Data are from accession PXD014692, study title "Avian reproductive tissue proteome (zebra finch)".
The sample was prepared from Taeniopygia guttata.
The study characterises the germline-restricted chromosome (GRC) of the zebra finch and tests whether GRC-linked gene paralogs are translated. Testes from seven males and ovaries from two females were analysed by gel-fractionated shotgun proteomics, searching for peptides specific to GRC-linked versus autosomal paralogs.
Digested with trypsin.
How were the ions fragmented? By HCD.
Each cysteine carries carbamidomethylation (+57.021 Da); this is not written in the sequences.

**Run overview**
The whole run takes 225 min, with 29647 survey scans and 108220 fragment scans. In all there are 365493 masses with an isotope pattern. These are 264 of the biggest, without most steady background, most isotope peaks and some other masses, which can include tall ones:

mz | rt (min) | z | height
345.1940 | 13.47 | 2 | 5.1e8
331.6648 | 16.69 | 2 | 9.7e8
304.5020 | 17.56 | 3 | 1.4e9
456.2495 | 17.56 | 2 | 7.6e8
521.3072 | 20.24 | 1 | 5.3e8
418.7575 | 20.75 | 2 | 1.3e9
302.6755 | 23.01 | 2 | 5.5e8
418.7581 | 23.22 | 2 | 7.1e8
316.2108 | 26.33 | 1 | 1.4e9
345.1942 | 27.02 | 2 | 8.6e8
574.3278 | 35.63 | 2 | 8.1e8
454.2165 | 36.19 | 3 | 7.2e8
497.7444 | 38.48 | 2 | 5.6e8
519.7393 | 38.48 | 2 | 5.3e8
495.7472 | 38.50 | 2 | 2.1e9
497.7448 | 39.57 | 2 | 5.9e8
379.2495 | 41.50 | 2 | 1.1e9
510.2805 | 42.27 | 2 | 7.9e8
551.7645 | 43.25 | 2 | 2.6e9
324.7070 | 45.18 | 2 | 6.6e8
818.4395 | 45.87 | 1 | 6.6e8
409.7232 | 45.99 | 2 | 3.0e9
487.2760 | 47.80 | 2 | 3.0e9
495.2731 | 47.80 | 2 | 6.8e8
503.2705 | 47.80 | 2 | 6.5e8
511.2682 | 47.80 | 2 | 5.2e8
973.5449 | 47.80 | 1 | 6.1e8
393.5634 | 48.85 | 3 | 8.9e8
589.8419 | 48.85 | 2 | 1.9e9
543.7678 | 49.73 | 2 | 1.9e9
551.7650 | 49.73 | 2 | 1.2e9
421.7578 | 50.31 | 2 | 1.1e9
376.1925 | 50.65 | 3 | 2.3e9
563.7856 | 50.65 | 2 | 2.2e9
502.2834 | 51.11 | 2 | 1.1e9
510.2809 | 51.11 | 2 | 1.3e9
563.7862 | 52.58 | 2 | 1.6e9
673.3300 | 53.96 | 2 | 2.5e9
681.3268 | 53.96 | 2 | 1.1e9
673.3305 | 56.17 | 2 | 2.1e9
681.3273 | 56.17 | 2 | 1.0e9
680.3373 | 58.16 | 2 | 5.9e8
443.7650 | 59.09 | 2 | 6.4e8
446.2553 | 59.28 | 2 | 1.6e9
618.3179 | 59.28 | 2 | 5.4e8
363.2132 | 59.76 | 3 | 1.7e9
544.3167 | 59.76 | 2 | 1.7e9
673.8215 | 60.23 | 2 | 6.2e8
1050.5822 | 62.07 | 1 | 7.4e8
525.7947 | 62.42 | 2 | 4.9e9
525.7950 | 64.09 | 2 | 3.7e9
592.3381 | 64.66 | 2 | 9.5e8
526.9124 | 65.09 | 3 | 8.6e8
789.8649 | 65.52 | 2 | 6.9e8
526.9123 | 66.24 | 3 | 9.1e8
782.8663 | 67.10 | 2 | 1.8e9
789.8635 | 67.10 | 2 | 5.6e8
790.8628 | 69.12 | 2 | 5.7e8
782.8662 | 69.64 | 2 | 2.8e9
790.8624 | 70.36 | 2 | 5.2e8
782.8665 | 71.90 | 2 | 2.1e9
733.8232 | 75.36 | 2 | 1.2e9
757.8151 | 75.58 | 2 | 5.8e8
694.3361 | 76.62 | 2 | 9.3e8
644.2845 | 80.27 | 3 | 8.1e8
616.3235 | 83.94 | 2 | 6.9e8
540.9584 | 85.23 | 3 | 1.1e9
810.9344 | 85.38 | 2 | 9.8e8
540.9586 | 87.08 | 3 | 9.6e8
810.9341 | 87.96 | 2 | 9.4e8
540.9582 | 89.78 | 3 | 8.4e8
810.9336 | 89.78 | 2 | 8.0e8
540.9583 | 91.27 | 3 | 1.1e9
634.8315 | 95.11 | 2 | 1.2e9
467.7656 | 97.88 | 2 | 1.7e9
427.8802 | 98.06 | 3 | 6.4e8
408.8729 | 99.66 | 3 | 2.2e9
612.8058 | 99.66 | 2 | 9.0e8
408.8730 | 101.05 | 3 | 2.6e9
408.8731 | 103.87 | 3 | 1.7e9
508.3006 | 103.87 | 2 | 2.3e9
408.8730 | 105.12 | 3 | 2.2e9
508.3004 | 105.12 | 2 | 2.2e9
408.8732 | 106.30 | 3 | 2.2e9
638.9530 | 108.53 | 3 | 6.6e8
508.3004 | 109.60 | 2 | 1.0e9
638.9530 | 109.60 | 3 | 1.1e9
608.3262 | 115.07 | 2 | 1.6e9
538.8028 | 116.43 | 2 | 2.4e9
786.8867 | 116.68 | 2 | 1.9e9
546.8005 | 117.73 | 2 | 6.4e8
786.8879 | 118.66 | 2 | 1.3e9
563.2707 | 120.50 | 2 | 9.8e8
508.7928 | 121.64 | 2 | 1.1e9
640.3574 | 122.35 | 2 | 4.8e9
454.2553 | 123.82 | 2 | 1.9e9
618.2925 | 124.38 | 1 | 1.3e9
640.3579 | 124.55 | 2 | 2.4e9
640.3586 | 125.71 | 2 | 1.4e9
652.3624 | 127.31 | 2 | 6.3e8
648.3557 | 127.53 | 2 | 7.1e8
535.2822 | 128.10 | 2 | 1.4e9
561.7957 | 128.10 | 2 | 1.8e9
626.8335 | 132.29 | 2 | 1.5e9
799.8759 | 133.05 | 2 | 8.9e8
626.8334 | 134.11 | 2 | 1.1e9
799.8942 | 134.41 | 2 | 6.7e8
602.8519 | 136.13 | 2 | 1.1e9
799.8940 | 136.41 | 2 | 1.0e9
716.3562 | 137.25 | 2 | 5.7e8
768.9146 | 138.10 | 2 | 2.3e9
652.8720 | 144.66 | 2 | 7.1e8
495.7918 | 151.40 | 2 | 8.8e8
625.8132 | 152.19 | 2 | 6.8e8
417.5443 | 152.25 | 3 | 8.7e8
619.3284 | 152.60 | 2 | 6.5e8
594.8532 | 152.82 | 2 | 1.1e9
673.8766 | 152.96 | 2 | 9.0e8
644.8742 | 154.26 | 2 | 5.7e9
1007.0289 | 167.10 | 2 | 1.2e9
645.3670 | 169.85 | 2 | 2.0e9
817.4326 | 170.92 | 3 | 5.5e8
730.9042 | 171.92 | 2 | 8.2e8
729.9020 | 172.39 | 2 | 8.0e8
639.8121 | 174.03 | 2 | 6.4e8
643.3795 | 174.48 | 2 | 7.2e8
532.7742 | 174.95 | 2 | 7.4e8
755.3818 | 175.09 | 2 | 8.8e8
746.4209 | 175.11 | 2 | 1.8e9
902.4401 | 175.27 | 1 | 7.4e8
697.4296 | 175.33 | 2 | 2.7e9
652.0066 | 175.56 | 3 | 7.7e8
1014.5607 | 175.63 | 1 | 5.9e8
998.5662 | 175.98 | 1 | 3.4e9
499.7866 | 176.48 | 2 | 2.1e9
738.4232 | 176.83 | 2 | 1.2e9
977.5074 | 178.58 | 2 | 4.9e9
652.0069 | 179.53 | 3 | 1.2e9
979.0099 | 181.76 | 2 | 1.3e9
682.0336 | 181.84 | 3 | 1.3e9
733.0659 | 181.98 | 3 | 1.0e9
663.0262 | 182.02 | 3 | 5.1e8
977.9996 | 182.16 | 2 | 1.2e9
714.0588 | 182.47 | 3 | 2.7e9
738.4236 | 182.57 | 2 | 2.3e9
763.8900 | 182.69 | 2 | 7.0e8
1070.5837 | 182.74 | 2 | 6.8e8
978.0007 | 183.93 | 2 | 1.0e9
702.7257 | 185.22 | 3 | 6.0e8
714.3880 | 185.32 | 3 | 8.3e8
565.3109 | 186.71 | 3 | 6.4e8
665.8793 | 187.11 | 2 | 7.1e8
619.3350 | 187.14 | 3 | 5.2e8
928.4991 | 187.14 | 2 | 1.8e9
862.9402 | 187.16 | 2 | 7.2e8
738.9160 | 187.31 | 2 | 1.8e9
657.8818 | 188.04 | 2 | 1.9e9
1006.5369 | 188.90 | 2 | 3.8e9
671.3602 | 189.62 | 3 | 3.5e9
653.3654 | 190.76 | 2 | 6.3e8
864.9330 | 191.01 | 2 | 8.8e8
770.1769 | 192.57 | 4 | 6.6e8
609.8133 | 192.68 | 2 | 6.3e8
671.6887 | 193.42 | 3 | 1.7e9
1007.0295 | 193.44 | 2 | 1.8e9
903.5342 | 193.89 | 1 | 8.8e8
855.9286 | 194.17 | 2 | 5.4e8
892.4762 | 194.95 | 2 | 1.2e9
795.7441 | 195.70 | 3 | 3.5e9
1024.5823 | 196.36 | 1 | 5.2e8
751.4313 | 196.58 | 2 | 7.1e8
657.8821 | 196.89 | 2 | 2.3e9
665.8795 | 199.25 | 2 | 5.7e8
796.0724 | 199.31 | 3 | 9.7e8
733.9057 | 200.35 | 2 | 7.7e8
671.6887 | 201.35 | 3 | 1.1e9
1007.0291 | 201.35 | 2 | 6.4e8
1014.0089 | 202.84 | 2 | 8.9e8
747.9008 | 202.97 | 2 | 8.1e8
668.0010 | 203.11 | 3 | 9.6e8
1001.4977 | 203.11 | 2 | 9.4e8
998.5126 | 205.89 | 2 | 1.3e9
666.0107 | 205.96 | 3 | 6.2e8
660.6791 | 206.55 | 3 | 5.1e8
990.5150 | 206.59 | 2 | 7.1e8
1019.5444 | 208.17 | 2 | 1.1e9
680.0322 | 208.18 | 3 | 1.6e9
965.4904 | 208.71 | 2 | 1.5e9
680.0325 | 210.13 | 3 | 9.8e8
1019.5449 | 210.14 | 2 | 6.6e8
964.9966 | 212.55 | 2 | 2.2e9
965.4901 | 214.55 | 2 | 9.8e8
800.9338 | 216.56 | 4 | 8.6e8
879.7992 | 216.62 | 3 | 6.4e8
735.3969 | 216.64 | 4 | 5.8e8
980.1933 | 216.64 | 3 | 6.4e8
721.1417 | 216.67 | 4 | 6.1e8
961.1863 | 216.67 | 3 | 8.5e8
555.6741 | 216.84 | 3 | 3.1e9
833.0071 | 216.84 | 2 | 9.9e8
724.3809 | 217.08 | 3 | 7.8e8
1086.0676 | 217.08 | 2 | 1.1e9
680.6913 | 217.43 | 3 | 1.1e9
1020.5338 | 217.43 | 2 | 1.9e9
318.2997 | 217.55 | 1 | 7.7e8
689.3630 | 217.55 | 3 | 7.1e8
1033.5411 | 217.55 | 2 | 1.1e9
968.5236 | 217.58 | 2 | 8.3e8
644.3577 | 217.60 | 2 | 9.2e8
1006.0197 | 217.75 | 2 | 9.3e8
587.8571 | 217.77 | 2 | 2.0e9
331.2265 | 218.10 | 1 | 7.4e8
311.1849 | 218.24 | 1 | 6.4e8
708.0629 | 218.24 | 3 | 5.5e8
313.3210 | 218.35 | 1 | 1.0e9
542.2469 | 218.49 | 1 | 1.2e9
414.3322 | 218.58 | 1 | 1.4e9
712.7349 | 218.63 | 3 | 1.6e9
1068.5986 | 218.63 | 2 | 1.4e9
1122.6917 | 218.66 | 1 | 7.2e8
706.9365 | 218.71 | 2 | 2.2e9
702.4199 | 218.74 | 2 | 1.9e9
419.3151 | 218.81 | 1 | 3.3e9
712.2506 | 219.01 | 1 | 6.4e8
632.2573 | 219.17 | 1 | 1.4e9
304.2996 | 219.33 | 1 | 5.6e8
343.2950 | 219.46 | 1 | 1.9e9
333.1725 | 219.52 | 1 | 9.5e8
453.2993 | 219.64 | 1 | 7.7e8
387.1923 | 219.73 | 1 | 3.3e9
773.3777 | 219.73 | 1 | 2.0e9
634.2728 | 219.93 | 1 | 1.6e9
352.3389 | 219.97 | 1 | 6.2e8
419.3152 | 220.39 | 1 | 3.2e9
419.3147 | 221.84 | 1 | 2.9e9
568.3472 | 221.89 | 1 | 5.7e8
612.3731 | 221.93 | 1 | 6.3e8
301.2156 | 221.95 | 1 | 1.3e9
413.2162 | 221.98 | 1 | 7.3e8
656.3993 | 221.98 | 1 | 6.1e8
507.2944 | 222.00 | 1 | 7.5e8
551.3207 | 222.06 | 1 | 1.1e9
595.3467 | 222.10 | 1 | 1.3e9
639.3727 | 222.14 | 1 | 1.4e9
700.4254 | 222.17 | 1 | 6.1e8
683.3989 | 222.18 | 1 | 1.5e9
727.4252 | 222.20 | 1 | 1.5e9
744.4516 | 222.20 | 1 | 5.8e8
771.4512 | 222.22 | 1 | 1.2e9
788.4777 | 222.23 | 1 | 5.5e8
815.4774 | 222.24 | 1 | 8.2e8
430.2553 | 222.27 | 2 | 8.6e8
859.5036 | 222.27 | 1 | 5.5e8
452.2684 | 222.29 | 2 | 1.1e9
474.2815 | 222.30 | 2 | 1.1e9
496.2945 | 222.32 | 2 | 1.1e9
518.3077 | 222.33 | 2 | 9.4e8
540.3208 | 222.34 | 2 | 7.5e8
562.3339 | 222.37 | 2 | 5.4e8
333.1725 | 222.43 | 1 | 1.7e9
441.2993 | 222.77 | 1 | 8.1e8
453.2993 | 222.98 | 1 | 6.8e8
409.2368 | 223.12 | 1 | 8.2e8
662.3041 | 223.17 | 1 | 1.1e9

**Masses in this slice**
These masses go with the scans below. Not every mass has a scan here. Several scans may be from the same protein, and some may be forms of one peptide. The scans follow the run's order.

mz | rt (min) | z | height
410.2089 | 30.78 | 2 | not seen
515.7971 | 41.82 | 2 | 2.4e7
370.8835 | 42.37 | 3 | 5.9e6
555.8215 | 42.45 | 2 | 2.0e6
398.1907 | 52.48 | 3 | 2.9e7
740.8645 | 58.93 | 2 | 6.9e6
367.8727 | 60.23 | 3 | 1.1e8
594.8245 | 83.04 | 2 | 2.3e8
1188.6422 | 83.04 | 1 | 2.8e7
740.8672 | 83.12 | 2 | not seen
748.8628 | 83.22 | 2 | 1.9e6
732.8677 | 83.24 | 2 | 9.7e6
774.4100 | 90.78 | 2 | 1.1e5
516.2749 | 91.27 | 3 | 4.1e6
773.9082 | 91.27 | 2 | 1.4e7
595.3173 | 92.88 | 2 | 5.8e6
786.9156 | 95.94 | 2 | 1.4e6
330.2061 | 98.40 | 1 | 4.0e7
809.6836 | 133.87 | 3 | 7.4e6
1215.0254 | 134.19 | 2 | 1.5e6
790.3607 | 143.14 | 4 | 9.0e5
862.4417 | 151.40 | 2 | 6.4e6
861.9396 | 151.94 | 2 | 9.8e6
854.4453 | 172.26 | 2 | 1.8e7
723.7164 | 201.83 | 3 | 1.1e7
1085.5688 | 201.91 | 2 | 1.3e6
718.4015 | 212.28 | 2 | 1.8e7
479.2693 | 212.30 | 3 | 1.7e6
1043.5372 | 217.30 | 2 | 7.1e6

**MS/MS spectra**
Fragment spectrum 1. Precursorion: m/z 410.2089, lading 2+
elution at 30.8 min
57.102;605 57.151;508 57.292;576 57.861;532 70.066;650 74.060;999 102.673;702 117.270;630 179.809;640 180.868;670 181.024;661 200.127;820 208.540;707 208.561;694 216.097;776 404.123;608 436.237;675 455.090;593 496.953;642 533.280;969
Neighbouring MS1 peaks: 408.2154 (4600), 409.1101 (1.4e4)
Annotated peaks:
* 436.24 = y3 +FNR
* 533.28 = y4 +P
* 216.10 = b2 +TN
* 74.06 = a1
* 70.07 = immonium P
Peptide: TNAPFNR, fairly confident, 95%

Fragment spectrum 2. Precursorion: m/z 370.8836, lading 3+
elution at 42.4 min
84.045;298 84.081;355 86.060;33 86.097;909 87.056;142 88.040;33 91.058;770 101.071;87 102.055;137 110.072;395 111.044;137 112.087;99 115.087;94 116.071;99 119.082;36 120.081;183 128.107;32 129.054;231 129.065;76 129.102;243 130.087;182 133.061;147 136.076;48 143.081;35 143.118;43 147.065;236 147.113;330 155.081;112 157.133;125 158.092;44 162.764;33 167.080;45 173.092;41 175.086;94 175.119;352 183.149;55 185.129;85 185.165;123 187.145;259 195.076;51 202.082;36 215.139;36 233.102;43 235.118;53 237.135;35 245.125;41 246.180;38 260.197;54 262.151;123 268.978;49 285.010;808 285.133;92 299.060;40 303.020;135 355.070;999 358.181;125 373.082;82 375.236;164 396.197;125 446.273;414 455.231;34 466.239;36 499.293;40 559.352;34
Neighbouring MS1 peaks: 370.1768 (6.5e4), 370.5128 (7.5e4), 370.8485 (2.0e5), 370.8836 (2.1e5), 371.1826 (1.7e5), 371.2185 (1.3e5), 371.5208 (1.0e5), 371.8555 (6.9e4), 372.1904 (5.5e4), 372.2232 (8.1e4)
Annotated peaks:
* 175.12 = y1 +R
* 262.15 = y2 +S
* 375.24 = y3 +L
* 446.27 = y4 +A
* 559.35 = y5 +L
* 202.08 = b2 +SN
* 358.18 = b3 +R
* 455.23 = b4 +P
* 158.09 = y1-17
* 245.13 = y2-17
* 86.10 = immonium L/I
* 87.06 = immonium N
* 112.09 = immonium R-17
Peptide: SNRPPLALSR, confident, 99%

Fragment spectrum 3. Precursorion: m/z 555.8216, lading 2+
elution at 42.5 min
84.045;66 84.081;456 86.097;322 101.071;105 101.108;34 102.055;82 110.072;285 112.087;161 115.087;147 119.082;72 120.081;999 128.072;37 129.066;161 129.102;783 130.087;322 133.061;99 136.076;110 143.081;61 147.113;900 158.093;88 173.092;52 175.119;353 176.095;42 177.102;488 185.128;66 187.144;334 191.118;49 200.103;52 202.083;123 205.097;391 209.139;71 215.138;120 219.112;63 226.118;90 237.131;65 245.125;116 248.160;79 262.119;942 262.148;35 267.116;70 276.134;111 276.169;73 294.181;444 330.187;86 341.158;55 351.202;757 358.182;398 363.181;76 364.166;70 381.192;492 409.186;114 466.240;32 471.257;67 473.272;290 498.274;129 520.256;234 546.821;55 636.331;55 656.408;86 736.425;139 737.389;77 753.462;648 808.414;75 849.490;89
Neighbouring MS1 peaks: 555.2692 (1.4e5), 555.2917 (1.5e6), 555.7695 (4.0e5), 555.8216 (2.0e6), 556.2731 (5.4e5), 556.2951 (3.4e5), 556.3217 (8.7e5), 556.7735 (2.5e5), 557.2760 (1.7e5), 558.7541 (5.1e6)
The same neutral mass as scan 2, in a different charge state and at about the same time. The peaks in common include scan 2's b2, b3, y1 and y2.
Annotated peaks:
* 175.12 = y1 +R
* 262.15 = y2 +S
* 656.41 = y6
* 753.46 = y7 +P
* 202.08 = b2 +SN
* 358.18 = b3 +R
* 736.43 = b7
* 849.49 = b8 +L
* 158.09 = y1-17
* 245.13 = y2-17
* 341.16 = b3-17
* 330.19 = a3
* 546.82 = precursor-18^2
* 86.10 = immonium L/I
* 112.09 = immonium R-17
Peptide: SNRPPLALSR, confident, 99%

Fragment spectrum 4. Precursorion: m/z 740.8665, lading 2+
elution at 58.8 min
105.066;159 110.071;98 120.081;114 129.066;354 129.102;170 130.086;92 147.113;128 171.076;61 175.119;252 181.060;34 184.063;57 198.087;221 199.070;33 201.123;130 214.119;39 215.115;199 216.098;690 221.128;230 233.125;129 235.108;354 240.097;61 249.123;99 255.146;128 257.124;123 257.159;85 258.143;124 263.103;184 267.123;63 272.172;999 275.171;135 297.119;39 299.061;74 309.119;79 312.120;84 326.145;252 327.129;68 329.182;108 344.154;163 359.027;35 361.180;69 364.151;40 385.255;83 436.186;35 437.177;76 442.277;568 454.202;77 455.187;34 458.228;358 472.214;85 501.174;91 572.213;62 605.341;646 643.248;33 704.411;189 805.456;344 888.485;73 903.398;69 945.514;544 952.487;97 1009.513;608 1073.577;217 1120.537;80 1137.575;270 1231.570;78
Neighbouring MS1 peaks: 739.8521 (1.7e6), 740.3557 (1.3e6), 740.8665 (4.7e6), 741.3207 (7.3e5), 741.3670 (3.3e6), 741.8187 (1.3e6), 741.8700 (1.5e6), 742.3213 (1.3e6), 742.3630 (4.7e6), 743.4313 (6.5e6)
Annotated peaks:
* 175.12 = y1 +R
* 272.17 = y2 +P
* 385.26 = y3 +L
* 442.28 = y4 +G
* 605.34 = y5 +Y
* 704.41 = y6 +V
* 805.46 = y7 +T
* 952.49 = y8 +M(ox)
* 1009.51 = y9 +G
* 1137.58 = y10 +Q
* 129.07 = b2 +GA
* 216.10 = b3 +S
* 344.15 = b4 +Q
* 472.21 = b5 +Q
* 255.15 = y2-17
* 945.51 = y9-64
* 1073.58 = y10-64
* 1120.54 = y10-17
* 198.09 = b3-18
* 326.15 = b4-18
* 327.13 = b4-17
* 454.20 = b5-18
* 455.19 = b5-17
* 201.12 = TV internal
* 257.12 = QQ internal
Peptide: GASQQGM(ox)TVYGLPR, confident, 99%

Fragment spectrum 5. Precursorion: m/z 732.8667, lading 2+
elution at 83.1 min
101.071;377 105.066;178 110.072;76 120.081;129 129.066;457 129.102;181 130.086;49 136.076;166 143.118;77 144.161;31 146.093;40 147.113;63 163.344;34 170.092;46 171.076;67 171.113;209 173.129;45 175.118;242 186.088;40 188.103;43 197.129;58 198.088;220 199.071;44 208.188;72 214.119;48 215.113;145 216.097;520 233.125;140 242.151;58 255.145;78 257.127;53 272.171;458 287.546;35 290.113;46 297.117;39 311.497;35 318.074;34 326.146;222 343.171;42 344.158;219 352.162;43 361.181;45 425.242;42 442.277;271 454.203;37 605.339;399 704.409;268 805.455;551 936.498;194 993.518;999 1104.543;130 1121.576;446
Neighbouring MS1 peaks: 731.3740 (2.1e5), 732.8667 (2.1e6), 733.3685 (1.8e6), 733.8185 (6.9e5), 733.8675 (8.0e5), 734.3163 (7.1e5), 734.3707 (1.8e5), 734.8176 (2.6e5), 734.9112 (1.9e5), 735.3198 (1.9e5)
Against scan 4, the neutral mass is about 16.00 Da lighter. Shared peaks include scan 4's b3, b4, y1, y2, y4, y5, y6 and y7. Moved by the same mass: that scan's y8 to 936.50, y9 to 993.52, y10 to 1121.58.
Annotated peaks:
* 175.12 = y1 +R
* 272.17 = y2 +P
* 442.28 = y4 +GL
* 605.34 = y5 +Y
* 704.41 = y6 +V
* 805.46 = y7 +T
* 936.50 = y8 +M
* 993.52 = y9 +G
* 1121.58 = y10 +Q
* 129.07 = b2 +GA
* 216.10 = b3 +S
* 344.16 = b4 +Q
* 255.15 = y2-17
* 1104.54 = y10-17
* 198.09 = b3-18
* 326.15 = b4-18
* 454.20 = b5-18
* 101.07 = a2
* 188.10 = a3
* 143.12 = GL-28 internal
* 171.11 = GL internal
* 186.09 = QG internal
* 136.08 = immonium Y
Peptide: GASQQGMTVYGLPR, confident, 99%

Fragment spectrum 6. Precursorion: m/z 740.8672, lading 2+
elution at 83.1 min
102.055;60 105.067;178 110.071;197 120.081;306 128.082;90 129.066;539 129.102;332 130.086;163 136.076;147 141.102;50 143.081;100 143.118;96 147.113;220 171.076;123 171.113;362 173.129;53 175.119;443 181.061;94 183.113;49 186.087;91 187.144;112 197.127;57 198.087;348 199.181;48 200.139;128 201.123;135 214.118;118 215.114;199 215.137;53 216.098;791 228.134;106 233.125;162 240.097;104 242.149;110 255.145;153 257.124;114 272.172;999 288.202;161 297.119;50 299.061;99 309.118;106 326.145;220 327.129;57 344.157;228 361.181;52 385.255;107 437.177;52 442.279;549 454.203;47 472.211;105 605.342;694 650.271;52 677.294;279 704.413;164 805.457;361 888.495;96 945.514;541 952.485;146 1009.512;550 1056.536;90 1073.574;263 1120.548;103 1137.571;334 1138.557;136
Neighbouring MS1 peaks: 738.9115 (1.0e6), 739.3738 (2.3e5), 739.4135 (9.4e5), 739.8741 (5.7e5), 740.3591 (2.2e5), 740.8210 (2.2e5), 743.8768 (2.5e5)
The same precursor as scan 4, but 24 min later. The peaks in common include scan 4's y3, y4, y5, y6, y7, y8, y9 and y10.
Annotated peaks:
* 175.12 = y1 +R
* 272.17 = y2 +P
* 385.26 = y3 +L
* 442.28 = y4 +G
* 605.34 = y5 +Y
* 704.41 = y6 +V
* 805.46 = y7 +T
* 952.49 = y8 +M(ox)
* 1009.51 = y9 +G
* 1137.57 = y10 +Q
* 129.07 = b2 +GA
* 216.10 = b3 +S
* 344.16 = b4 +Q
* 472.21 = b5 +Q
* 255.15 = y2-17
* 888.50 = y8-64
* 945.51 = y9-64
* 1073.57 = y10-64
* 1120.55 = y10-17
* 198.09 = b3-18
* 326.15 = b4-18
* 327.13 = b4-17
* 454.20 = b5-18
* 143.12 = GL-28 internal
* 171.11 = GL internal
* 173.13 = TV-28 internal
* 183.11 = TV-18 internal
* 186.09 = QG internal
* 201.12 = TV internal
* 257.12 = QQ internal
* 136.08 = immonium Y
Peptide: GASQQGM(ox)TVYGLPR, confident, 99%

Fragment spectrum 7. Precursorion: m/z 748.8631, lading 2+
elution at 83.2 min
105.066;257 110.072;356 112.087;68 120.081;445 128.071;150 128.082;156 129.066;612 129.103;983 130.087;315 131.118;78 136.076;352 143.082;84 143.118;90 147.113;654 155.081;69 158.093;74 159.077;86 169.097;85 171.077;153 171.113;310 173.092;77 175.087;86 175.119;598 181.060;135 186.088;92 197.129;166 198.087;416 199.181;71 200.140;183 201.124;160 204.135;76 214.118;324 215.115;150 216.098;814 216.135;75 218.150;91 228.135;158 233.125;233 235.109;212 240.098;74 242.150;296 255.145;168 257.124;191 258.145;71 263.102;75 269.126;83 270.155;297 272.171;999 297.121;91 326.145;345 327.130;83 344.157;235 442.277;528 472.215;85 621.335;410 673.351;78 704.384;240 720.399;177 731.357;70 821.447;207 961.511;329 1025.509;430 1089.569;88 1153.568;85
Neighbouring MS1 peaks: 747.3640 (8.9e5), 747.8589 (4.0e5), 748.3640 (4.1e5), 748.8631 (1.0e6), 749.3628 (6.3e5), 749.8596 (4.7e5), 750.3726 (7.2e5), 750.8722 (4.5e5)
Annotated peaks: none made
Peptide: none found

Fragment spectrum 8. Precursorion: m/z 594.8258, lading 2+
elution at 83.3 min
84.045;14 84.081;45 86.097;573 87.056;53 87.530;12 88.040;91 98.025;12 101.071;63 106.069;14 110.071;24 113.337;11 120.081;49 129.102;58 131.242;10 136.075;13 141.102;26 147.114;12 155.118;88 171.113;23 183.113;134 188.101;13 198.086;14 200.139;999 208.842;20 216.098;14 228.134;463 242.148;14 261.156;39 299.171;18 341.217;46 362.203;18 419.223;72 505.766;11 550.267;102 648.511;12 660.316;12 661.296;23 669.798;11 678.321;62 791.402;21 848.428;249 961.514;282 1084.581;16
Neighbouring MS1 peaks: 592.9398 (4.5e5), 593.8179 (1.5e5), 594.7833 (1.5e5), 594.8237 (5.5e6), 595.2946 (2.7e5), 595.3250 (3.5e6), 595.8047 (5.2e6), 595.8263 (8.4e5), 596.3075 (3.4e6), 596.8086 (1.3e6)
Annotated peaks:
* 147.11 = y1 +K
* 261.16 = y2 +N
* 362.20 = y3 +T
* 419.22 = y4 +G
* 550.27 = y5 +M
* 678.32 = y6 +Q
* 791.40 = y7 +L
* 848.43 = y8 +G
* 961.51 = y9 +I
* 228.13 = b2 +NI
* 341.22 = b3 +I
* 129.10 = y1-18
* 660.32 = y6-18
* 661.30 = y6-17
* 87.06 = a1
* 200.14 = a2
* 171.11 = IG internal
* 188.10 = TN-28 internal
* 198.09 = TN-18 internal
* 216.10 = TN internal
* 242.15 = LQ internal
* 299.17 = GLQ internal
* 84.05 = immonium Q-17
* 84.08 = immonium K-17
* 86.10 = immonium L/I
* 101.07 = immonium Q
Peptide: NIIGLQMGTNK, confident, 99%

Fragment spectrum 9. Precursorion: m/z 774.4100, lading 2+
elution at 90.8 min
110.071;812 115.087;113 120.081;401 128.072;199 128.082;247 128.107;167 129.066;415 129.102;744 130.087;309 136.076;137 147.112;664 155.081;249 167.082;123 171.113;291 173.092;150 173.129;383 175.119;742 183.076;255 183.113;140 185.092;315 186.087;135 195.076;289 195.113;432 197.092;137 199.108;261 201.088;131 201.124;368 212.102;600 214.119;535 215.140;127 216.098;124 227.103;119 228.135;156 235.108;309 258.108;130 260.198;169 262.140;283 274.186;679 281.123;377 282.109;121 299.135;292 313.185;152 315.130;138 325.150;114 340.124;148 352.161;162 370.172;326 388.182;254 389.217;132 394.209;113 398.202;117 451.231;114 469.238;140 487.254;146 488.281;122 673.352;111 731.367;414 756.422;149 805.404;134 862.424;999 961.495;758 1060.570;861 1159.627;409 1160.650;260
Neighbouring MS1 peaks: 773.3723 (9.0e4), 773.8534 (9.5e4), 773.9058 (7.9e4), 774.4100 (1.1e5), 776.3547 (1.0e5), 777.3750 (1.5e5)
Annotated peaks:
* 175.12 = y1 +R
* 274.19 = y2 +V
* 389.22 = y3 +D
* 805.40 = y7
* 862.42 = y8 +G
* 961.50 = y9 +V
* 1060.57 = y10 +V
* 1159.63 = y11 +V
* 129.07 = b2 +AG
* 216.10 = b3 +S
* 388.18 = b5 +TA
* 487.25 = b6 +V
* 299.14 = b4-18
* 370.17 = b5-18
* 469.24 = b6-18
Peptide: AGSTAVVVGTVTDDVR as its M+1 isotope, confident, 99%

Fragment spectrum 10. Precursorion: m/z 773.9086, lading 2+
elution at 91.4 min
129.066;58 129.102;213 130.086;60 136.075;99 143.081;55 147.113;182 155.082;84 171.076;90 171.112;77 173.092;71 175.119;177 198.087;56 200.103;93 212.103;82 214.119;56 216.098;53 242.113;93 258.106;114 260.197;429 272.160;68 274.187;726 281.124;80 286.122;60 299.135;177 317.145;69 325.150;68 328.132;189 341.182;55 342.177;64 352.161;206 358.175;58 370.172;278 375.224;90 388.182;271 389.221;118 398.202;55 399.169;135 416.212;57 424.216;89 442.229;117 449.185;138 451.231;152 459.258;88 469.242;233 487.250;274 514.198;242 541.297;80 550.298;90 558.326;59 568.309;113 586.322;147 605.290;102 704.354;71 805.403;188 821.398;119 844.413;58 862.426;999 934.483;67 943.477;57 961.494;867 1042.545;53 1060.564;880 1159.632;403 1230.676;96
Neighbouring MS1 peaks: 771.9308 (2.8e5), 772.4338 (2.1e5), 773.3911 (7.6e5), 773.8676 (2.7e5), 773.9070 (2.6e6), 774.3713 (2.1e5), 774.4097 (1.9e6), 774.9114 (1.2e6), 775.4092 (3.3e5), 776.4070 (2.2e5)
Annotated peaks:
* 175.12 = y1 +R
* 274.19 = y2 +V
* 605.29 = y5 +TDD
* 704.35 = y6 +V
* 805.40 = y7 +T
* 862.43 = y8 +G
* 961.49 = y9 +V
* 1060.56 = y10 +V
* 1159.63 = y11 +V
* 1230.68 = y12 +A
* 129.07 = b2 +AG
* 216.10 = b3 +S
* 317.15 = b4 +T
* 388.18 = b5 +A
* 487.25 = b6 +V
* 586.32 = b7 +V
* 844.41 = y8-18
* 943.48 = y9-18
* 1042.55 = y10-18
* 198.09 = b3-18
* 299.14 = b4-18
* 370.17 = b5-18
* 469.24 = b6-18
* 568.31 = b7-18
* 459.26 = a6
* 558.33 = a7
* 155.08 = TA-18 internal
* 171.11 = AV internal
* 173.09 = TA internal
* 272.16 = TAV internal
Peptide: AGSTAVVVGTVTDDVR, confident, 99%

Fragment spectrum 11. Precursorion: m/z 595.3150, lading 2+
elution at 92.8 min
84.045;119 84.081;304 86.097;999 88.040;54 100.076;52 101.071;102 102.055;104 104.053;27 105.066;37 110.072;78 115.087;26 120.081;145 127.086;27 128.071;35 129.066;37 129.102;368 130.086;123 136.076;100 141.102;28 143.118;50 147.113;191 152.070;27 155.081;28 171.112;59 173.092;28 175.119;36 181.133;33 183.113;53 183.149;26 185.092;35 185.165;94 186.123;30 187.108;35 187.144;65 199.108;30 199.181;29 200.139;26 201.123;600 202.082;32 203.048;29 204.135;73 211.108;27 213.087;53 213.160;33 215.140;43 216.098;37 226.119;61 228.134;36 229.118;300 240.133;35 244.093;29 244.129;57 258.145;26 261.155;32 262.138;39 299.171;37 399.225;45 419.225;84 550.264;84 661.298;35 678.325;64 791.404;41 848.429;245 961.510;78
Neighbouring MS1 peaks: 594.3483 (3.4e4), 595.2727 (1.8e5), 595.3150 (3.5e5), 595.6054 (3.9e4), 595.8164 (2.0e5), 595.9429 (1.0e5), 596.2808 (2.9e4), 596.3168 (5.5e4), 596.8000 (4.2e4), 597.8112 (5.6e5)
Against scan 8, the neutral mass is about 0.98 Da heavier. The peaks in common include that scan's y1, y2, y4, y5, y6, y7, y8 and y9. Shifted by that mass: that scan's b2 to 229.12.
Annotated peaks:
* 147.11 = y1 +K
* 261.16 = y2 +N
* 419.23 = y4 +GT
* 550.26 = y5 +M
* 678.33 = y6 +Q
* 791.40 = y7 +L
* 848.43 = y8 +G
* 961.51 = y9 +I
* 229.12 = b2 +N(deam)I
* 399.23 = b4 +IG
* 129.10 = y1-18
* 130.09 = y1-17
* 244.13 = y2-17
* 661.30 = y6-17
* 211.11 = b2-18
* 88.04 = a1
* 201.12 = a2
* 143.12 = IG-28 internal
* 171.11 = IG internal
* 216.10 = TN internal
* 299.17 = GLQ internal
* 84.05 = immonium Q-17
* 84.08 = immonium K-17
* 86.10 = immonium L/I
* 101.07 = immonium Q
* 104.05 = immonium M
Peptide: N(deam)IIGLQMGTNK, confident, 99%

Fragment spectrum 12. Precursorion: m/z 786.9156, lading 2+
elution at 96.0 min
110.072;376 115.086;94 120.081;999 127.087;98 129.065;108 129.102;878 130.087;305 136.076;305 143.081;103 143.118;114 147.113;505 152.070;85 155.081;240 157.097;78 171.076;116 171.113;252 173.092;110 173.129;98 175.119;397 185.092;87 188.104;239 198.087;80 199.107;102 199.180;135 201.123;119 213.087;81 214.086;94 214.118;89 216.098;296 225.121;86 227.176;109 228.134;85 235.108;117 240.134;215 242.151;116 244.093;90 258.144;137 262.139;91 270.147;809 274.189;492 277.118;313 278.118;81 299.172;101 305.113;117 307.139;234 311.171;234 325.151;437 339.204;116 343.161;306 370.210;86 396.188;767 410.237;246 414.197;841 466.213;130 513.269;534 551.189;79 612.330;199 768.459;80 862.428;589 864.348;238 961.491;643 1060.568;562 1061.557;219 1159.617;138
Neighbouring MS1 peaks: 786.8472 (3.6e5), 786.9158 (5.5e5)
Compared with scan 10, the neutral mass is about 26.01 Da heavier. The peaks in common include that scan's y1, y2, y8, y9, y10 and y11. Shifted by that mass: scan 10's b2 to 155.08, b4 to 343.16, b5 to 414.20, b6 to 513.27, b7 to 612.33.
Annotated peaks:
* 175.12 = y1 +R
* 274.19 = y2 +V
* 862.43 = y8
* 961.49 = y9 +V
* 1060.57 = y10 +V
* 1159.62 = y11 +V
* 155.08 = b2 +(+26)-AG
* 343.16 = b4 +ST
* 414.20 = b5 +A
* 513.27 = b6 +V
* 612.33 = b7 +V
* 325.15 = b4-18
* 396.19 = b5-18
* 127.09 = a2
* 214.12 = a3
* 240.13 = VGT-18 internal
* 258.14 = VGT internal
Peptide: (+26)-AGSTAVVVGTVTDDVR, leaning, 70%

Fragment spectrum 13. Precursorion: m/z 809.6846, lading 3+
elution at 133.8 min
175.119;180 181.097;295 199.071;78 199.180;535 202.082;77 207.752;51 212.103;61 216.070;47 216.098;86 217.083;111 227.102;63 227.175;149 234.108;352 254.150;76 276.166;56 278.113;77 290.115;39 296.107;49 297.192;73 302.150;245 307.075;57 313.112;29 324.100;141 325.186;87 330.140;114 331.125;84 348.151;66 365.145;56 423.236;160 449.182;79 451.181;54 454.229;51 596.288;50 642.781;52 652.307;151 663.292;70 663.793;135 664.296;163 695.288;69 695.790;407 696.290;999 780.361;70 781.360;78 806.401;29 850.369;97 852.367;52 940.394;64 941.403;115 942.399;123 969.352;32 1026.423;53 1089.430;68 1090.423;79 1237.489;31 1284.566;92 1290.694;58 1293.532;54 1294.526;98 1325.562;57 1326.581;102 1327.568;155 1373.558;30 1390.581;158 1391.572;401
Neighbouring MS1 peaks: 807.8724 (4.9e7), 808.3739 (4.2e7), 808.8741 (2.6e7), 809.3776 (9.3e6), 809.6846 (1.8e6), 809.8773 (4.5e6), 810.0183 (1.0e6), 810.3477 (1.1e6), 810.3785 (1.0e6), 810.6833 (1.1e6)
Annotated peaks:
* 234.11 = y2 +SQ
* 348.15 = y3 +N
* 324.10 = b2 +YC
* 216.10 = y2-18
* 217.08 = y2-17
* 330.14 = y3-18
* 331.13 = y3-17
* 664.30 = y6-17
* 296.11 = a2
Peptide: YCGGPELLGHDGYDGPGGLYNSQ as its M+1 isotope, tentative, 60%

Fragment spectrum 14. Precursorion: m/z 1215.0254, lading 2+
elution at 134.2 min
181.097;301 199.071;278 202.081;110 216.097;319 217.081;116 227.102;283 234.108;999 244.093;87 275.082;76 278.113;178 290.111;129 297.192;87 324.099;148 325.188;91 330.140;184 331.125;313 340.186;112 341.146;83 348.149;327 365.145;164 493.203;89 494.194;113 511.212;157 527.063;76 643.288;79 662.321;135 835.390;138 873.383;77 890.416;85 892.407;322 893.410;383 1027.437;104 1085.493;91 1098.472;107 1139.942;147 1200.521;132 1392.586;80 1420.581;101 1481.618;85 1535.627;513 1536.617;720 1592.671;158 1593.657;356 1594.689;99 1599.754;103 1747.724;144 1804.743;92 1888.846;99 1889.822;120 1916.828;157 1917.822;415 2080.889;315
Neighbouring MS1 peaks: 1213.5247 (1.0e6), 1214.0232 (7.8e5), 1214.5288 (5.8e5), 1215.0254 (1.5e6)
Annotated peaks:
* 234.11 = y2 +SQ
* 348.15 = y3 +N
* 511.21 = y4 +Y
* 835.39 = y8
* 892.41 = y9 +G
* 1536.62 = y15
* 324.10 = b2 +YC
* 890.42 = b8
* 216.10 = y2-18
* 217.08 = y2-17
* 330.14 = y3-18
* 331.13 = y3-17
* 493.20 = y4-18
* 494.19 = y4-17
* 873.38 = y17-17^2
* 202.08 = NS internal
* 227.10 = PE internal
* 278.11 = YN internal
* 325.19 = PGGL internal
* 340.19 = PEL internal
* 341.15 = GGPE internal
* 365.15 = YNS internal
* 893.41 = y9+i
Peptide: YCGGPELLGHDGYDGPGGLYNSQ as its M+3 isotope, fairly confident, 90%

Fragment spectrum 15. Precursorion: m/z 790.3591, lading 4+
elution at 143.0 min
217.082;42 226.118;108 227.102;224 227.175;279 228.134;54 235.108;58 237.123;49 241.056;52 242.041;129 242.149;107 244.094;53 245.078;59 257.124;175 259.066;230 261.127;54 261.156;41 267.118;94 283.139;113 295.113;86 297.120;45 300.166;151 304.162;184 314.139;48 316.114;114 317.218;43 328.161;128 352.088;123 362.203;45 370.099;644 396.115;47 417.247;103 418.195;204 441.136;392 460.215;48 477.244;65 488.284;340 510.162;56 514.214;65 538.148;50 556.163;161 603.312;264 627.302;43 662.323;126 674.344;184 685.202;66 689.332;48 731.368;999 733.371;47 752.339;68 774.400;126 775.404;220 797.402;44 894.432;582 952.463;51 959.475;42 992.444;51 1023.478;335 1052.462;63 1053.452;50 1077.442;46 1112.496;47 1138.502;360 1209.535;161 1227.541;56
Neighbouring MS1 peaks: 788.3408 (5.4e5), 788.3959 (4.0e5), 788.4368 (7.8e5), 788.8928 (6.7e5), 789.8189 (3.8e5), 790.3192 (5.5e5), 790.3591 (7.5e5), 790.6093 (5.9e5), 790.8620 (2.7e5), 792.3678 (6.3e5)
Annotated peaks: none made
Peptide: unidentified

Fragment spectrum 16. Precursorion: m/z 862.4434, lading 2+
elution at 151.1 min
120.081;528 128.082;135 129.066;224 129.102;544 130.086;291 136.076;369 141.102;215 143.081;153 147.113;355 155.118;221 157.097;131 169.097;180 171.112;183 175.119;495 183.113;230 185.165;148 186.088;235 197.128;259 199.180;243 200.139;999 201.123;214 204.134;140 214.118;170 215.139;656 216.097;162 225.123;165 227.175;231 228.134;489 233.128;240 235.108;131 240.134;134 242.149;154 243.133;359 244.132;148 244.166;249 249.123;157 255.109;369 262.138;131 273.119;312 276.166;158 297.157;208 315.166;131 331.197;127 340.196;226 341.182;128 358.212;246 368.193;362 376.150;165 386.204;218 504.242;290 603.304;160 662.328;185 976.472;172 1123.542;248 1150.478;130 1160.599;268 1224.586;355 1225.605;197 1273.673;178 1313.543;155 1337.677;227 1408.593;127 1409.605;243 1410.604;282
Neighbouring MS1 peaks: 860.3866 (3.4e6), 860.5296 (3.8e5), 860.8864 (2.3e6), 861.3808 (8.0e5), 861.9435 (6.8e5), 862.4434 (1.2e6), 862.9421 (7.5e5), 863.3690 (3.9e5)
Annotated peaks:
* 147.11 = y1 +K
* 244.17 = y2 +P
* 331.20 = y3 +S
* 976.47 = y9
* 1123.54 = y10 +F
* 1224.59 = y11 +T
* 1337.68 = y12 +L
* 129.07 = b2 +AG
* 186.09 = b3 +G
* 273.12 = b4 +S
* 386.20 = b5 +I
* 129.10 = y1-18
* 130.09 = y1-17
* 1160.60 = y11-64
* 1273.67 = y12-64
* 255.11 = b4-18
* 368.19 = b5-18
* 315.17 = GGSI internal
* 504.24 = FDQL internal
* 120.08 = immonium F
Peptide: AGGSILTFDQLAM(ox)ASPK as its M+1 isotope, confident, 99%

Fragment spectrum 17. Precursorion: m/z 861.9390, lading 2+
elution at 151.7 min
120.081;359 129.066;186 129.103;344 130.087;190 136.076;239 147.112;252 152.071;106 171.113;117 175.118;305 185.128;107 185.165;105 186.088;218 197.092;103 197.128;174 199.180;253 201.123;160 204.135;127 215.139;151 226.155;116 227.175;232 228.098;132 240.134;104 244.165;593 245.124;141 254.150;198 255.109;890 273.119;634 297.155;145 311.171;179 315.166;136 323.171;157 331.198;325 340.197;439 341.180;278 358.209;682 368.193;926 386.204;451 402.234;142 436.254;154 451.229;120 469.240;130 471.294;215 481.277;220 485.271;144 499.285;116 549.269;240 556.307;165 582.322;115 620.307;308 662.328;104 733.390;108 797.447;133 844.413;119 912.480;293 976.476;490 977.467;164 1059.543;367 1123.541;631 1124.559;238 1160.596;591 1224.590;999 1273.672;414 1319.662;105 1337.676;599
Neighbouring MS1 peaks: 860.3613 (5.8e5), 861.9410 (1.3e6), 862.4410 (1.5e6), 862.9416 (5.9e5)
Annotated peaks:
* 147.11 = y1 +K
* 244.17 = y2 +P
* 331.20 = y3 +S
* 402.23 = y4 +A
* 549.27 = y5 +M(ox)
* 620.31 = y6 +A
* 733.39 = y7 +L
* 976.48 = y9 +DQ
* 1123.54 = y10 +F
* 1224.59 = y11 +T
* 1337.68 = y12 +L
* 129.07 = b2 +AG
* 186.09 = b3 +G
* 273.12 = b4 +S
* 386.20 = b5 +I
* 499.29 = b6 +L
* 129.10 = y1-18
* 130.09 = y1-17
* 226.16 = y2-18
* 485.27 = y5-64
* 556.31 = y6-64
* 797.45 = y8-64
* 912.48 = y9-64
* 1059.54 = y10-64
* 1160.60 = y11-64
* 1273.67 = y12-64
* 1319.66 = y12-18
* 255.11 = b4-18
* 368.19 = b5-18
* 481.28 = b6-18
* 582.32 = b7-18
* 844.41 = b9-18
* 245.12 = a4
* 358.21 = a5
* 471.29 = a6
* 185.13 = LA internal
* 197.13 = LT-18 internal
* 199.18 = IL-28 internal
* 201.12 = SI internal
* 215.14 = LT internal
* 227.18 = IL internal
* 315.17 = GGSI internal
* 120.08 = immonium F
Peptide: AGGSILTFDQLAM(ox)ASPK, confident, 99%

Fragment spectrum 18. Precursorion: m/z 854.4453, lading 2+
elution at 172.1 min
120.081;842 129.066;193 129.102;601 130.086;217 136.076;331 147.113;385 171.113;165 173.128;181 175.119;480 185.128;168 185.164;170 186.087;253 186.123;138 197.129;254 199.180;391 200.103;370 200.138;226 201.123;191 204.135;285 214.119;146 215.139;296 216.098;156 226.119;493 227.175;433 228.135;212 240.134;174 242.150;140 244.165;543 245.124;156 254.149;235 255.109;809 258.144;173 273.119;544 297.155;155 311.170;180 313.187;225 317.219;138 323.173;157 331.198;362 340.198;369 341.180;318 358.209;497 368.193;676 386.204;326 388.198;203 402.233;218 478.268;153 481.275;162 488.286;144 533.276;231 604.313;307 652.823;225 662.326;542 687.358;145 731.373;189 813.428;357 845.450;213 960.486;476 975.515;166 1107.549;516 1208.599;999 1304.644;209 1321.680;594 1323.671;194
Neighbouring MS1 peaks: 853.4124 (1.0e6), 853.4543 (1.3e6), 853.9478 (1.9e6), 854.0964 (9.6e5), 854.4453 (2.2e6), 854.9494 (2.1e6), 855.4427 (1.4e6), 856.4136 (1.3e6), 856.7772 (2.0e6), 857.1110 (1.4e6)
Annotated peaks:
* 147.11 = y1 +K
* 244.17 = y2 +P
* 331.20 = y3 +S
* 402.23 = y4 +A
* 533.28 = y5 +M
* 604.31 = y6 +A
* 845.45 = y8 +QL
* 960.49 = y9 +D
* 1107.55 = y10 +F
* 1208.60 = y11 +T
* 1321.68 = y12 +L
* 129.07 = b2 +AG
* 186.09 = b3 +G
* 273.12 = b4 +S
* 386.20 = b5 +I
* 129.10 = y1-18
* 130.09 = y1-17
* 313.19 = y3-18
* 1304.64 = y12-17
* 255.11 = b4-18
* 368.19 = b5-18
* 481.28 = b6-18
* 245.12 = a4
* 358.21 = a5
* 173.13 = SI-28 internal
* 185.13 = LA internal
* 197.13 = LT-18 internal
* 199.18 = IL-28 internal
* 201.12 = SI internal
* 215.14 = LT internal
* 227.18 = IL internal
* 240.13 = GSI-18 internal
* 242.15 = QL internal
* 258.14 = GSI internal
* 120.08 = immonium F
Peptide: AGGSILTFDQLAMASPK as its M+1 isotope, confident, 99%

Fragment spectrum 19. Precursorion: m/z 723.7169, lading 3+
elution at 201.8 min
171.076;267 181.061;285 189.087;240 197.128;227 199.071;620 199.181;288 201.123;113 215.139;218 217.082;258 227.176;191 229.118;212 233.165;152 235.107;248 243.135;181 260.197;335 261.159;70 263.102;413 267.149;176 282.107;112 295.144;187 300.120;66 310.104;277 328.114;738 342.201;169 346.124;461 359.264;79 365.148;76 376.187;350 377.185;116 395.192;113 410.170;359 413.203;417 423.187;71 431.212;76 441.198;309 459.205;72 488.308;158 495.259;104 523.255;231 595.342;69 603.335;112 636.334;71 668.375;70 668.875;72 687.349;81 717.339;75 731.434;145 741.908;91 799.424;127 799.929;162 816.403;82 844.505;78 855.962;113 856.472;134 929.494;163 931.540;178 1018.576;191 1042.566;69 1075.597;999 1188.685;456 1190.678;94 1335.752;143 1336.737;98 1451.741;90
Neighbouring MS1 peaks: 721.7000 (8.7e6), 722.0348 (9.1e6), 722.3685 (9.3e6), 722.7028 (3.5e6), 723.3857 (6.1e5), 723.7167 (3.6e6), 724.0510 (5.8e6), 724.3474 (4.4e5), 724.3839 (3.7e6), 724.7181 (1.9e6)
Annotated peaks:
* 260.20 = y2 +LK
* 359.26 = y3 +V
* 488.31 = y4 +E
* 603.34 = y5 +D
* 731.43 = y6 +K
* 844.51 = y7 +L
* 931.54 = y8 +S
* 1018.58 = y9 +S
* 1075.60 = y10 +G
* 1188.69 = y11 +L
* 1335.75 = y12 +F
* 668.38 = y12^2
* 741.91 = y13^2 +F
* 799.42 = y14^2 +D
* 855.96 = y15^2 +I
* 217.08 = b2 +ES
* 346.12 = b3 +E
* 459.21 = b4 +I
* 199.07 = b2-18
* 328.11 = b3-18
* 441.20 = b4-18
* 189.09 = a2
* 431.21 = a4
* 199.18 = II-28 internal
* 201.12 = SL internal
* 215.14 = EI-28 internal
* 227.18 = II internal
* 229.12 = ID internal
* 233.17 = FL-28 internal
* 235.11 = DF-28 internal
* 243.14 = EI internal
* 261.16 = FL internal
* 263.10 = DF internal
* 267.15 = FF-28 internal
* 295.14 = FF internal
* 342.20 = IID internal
* 376.19 = IDF internal
* 410.17 = DFF internal
* 523.26 = IDFF internal
* 668.88 = y12^2+i
* 799.93 = y14^2+i
Peptide: ESEIIDFFLGSSLKDEVLK, confident, 99%

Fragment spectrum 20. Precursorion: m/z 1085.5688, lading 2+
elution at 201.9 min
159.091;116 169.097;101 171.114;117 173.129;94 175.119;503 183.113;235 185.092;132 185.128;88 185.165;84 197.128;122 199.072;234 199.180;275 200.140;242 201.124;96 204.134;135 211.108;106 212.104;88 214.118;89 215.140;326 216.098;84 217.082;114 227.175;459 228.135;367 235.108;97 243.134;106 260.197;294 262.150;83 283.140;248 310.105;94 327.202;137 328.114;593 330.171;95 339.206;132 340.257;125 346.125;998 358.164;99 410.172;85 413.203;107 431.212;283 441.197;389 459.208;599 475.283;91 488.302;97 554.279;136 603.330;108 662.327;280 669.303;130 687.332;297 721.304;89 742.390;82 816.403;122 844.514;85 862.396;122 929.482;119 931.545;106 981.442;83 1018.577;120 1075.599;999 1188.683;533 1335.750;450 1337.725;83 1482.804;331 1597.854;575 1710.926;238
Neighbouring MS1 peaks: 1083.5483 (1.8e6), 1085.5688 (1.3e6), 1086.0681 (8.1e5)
Annotated peaks:
* 260.20 = y2 +LK
* 488.30 = y4 +EV
* 603.33 = y5 +D
* 844.51 = y7 +LK
* 931.55 = y8 +S
* 1018.58 = y9 +S
* 1075.60 = y10 +G
* 1188.68 = y11 +L
* 1335.75 = y12 +F
* 1482.80 = y13 +F
* 1597.85 = y14 +D
* 1710.93 = y15 +I
* 217.08 = b2 +ES
* 346.13 = b3 +E
* 459.21 = b4 +I
* 199.07 = b2-18
* 328.11 = b3-18
* 441.20 = b4-18
* 554.28 = b5-18
* 669.30 = b6-18
* 431.21 = a4
* 171.11 = LG internal
* 173.13 = SL-28 internal
* 183.11 = SL-18 internal
* 199.18 = II-28 internal
* 201.12 = SL internal
* 215.14 = EI-28 internal
* 227.18 = II internal
* 243.13 = EI internal
* 410.17 = DFF internal
Peptide: ESEIIDFFLGSSLKDEVLK as its M+1 isotope, confident, 99%

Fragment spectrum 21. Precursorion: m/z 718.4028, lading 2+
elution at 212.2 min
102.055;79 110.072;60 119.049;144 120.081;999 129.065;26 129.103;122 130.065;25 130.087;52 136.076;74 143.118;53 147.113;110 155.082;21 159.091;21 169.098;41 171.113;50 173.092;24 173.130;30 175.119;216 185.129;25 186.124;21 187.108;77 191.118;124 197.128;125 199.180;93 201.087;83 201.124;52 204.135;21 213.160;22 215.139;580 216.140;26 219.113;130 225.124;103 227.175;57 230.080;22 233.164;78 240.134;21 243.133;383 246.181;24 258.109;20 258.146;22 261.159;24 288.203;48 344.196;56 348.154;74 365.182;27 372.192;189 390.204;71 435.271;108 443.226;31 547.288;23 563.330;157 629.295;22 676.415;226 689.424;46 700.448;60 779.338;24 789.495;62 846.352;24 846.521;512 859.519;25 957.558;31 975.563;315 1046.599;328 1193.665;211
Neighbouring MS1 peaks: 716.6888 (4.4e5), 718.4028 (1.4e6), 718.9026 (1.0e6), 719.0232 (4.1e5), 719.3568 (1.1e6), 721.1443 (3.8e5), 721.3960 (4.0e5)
Annotated peaks:
* 175.12 = y1 +R
* 288.20 = y2 +L
* 435.27 = y3 +F
* 563.33 = y4 +Q
* 676.42 = y5 +L
* 789.50 = y6 +L
* 846.52 = y7 +G
* 975.56 = y8 +E
* 1046.60 = y9 +A
* 1193.67 = y10 +F
* 243.13 = b2 +EL
* 390.20 = b3 +F
* 957.56 = y8-18
* 225.12 = b2-18
* 372.19 = b3-18
* 443.23 = b4-18
* 629.30 = b6-18
* 102.06 = a1
* 215.14 = a2
* 143.12 = GL-28 internal
* 171.11 = GL internal
* 173.09 = AE-28 internal
* 191.12 = FA-28 internal
* 199.18 = LL-28 internal
* 201.09 = AE internal
* 219.11 = FA internal
* 227.18 = LL internal
* 233.16 = LF-28 internal
* 258.11 = AEG internal
* 261.16 = LF internal
* 348.15 = FAE internal
* 120.08 = immonium F
Peptide: ELFAEGLLQFLR, confident, 99%

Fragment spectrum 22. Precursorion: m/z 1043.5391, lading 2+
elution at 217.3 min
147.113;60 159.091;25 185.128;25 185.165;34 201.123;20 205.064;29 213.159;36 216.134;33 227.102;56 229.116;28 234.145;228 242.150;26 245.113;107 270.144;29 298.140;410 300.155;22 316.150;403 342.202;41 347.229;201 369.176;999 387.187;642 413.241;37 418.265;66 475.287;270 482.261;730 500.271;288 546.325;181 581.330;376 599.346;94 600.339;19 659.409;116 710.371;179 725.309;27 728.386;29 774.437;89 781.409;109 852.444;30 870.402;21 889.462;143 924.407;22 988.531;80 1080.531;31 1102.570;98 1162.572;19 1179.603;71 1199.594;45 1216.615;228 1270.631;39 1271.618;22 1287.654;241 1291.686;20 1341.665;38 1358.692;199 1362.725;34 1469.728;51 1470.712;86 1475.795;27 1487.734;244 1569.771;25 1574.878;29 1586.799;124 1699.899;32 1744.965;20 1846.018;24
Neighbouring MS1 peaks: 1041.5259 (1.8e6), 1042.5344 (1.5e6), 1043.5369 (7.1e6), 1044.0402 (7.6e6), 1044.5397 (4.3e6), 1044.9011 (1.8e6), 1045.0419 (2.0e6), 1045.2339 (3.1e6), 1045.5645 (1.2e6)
Annotated peaks: none made
Peptide: unassigned

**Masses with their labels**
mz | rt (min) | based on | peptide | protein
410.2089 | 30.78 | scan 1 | TNAPFNR | Large ribosomal subunit protein uL15/eL18 domain-containing protein (A0A674GE45)
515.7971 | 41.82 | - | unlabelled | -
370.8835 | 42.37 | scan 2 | SNRPPLALSR | Large ribosomal subunit protein uL15/eL18 domain-containing protein (A0A674GE45)
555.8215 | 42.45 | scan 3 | SNRPPLALSR | Large ribosomal subunit protein uL15/eL18 domain-containing protein (A0A674GE45)
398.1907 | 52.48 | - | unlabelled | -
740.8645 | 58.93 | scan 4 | GASQQGM(ox)TVYGLPR | CNN1
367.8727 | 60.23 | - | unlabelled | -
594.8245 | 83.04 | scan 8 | NIIGLQMGTNK | CNN1
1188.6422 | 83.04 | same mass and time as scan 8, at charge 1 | NIIGLQMGTNK | CNN1
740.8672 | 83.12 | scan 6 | GASQQGM(ox)TVYGLPR | CNN1
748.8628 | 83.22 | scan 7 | unlabelled | -
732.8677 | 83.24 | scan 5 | GASQQGMTVYGLPR | CNN1
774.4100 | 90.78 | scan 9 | AGSTAVVVGTVTDDVR as its M+1 isotope | Large ribosomal subunit protein uL15/eL18 domain-containing protein (A0A674GE45)
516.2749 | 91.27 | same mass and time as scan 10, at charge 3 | AGSTAVVVGTVTDDVR | Large ribosomal subunit protein uL15/eL18 domain-containing protein (A0A674GE45)
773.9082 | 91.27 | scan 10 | AGSTAVVVGTVTDDVR | Large ribosomal subunit protein uL15/eL18 domain-containing protein (A0A674GE45)
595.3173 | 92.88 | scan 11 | N(deam)IIGLQMGTNK | CNN1
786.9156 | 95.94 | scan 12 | (+26)-AGSTAVVVGTVTDDVR (uncertain) | Large ribosomal subunit protein uL15/eL18 domain-containing protein (A0A674GE45), if the peptide is right
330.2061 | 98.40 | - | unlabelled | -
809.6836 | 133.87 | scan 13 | YCGGPELLGHDGYDGPGGLYNSQ as its M+1 isotope (uncertain) | CNN1, if the peptide is right
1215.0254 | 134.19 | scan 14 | YCGGPELLGHDGYDGPGGLYNSQ as its M+3 isotope | CNN1
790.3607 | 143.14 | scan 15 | unlabelled | -
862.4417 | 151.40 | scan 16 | AGGSILTFDQLAM(ox)ASPK as its M+1 isotope | Large ribosomal subunit protein uL15/eL18 domain-containing protein (A0A674GE45)
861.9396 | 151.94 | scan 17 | AGGSILTFDQLAM(ox)ASPK | Large ribosomal subunit protein uL15/eL18 domain-containing protein (A0A674GE45)
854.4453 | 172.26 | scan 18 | AGGSILTFDQLAMASPK as its M+1 isotope | Large ribosomal subunit protein uL15/eL18 domain-containing protein (A0A674GE45)
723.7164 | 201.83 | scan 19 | ESEIIDFFLGSSLKDEVLK | RPS2
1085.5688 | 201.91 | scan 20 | ESEIIDFFLGSSLKDEVLK as its M+1 isotope | RPS2
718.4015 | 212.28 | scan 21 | ELFAEGLLQFLR | SNAPIN
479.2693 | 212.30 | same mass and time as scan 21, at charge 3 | ELFAEGLLQFLR | SNAPIN
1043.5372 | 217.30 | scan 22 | unlabelled | -

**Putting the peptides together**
- Scans 1, 2, 3, 9, 10, 16, 17 and 18: 4 peptides of Large ribosomal subunit protein uL15/eL18 domain-containing protein (A0A674GE45). These scans cover residues 39-45, 56-65, 76-91 and 116-132 of its 164 residues. Scan 12 may belong here too.
- Scans 4, 5, 6, 8, 11 and 14: 3 peptides of Calponin (CNN1, A0A674GBG6). These scans cover residues 162-172, 252-265 and 272-294 of its 294 residues. Scan 13 may belong here too.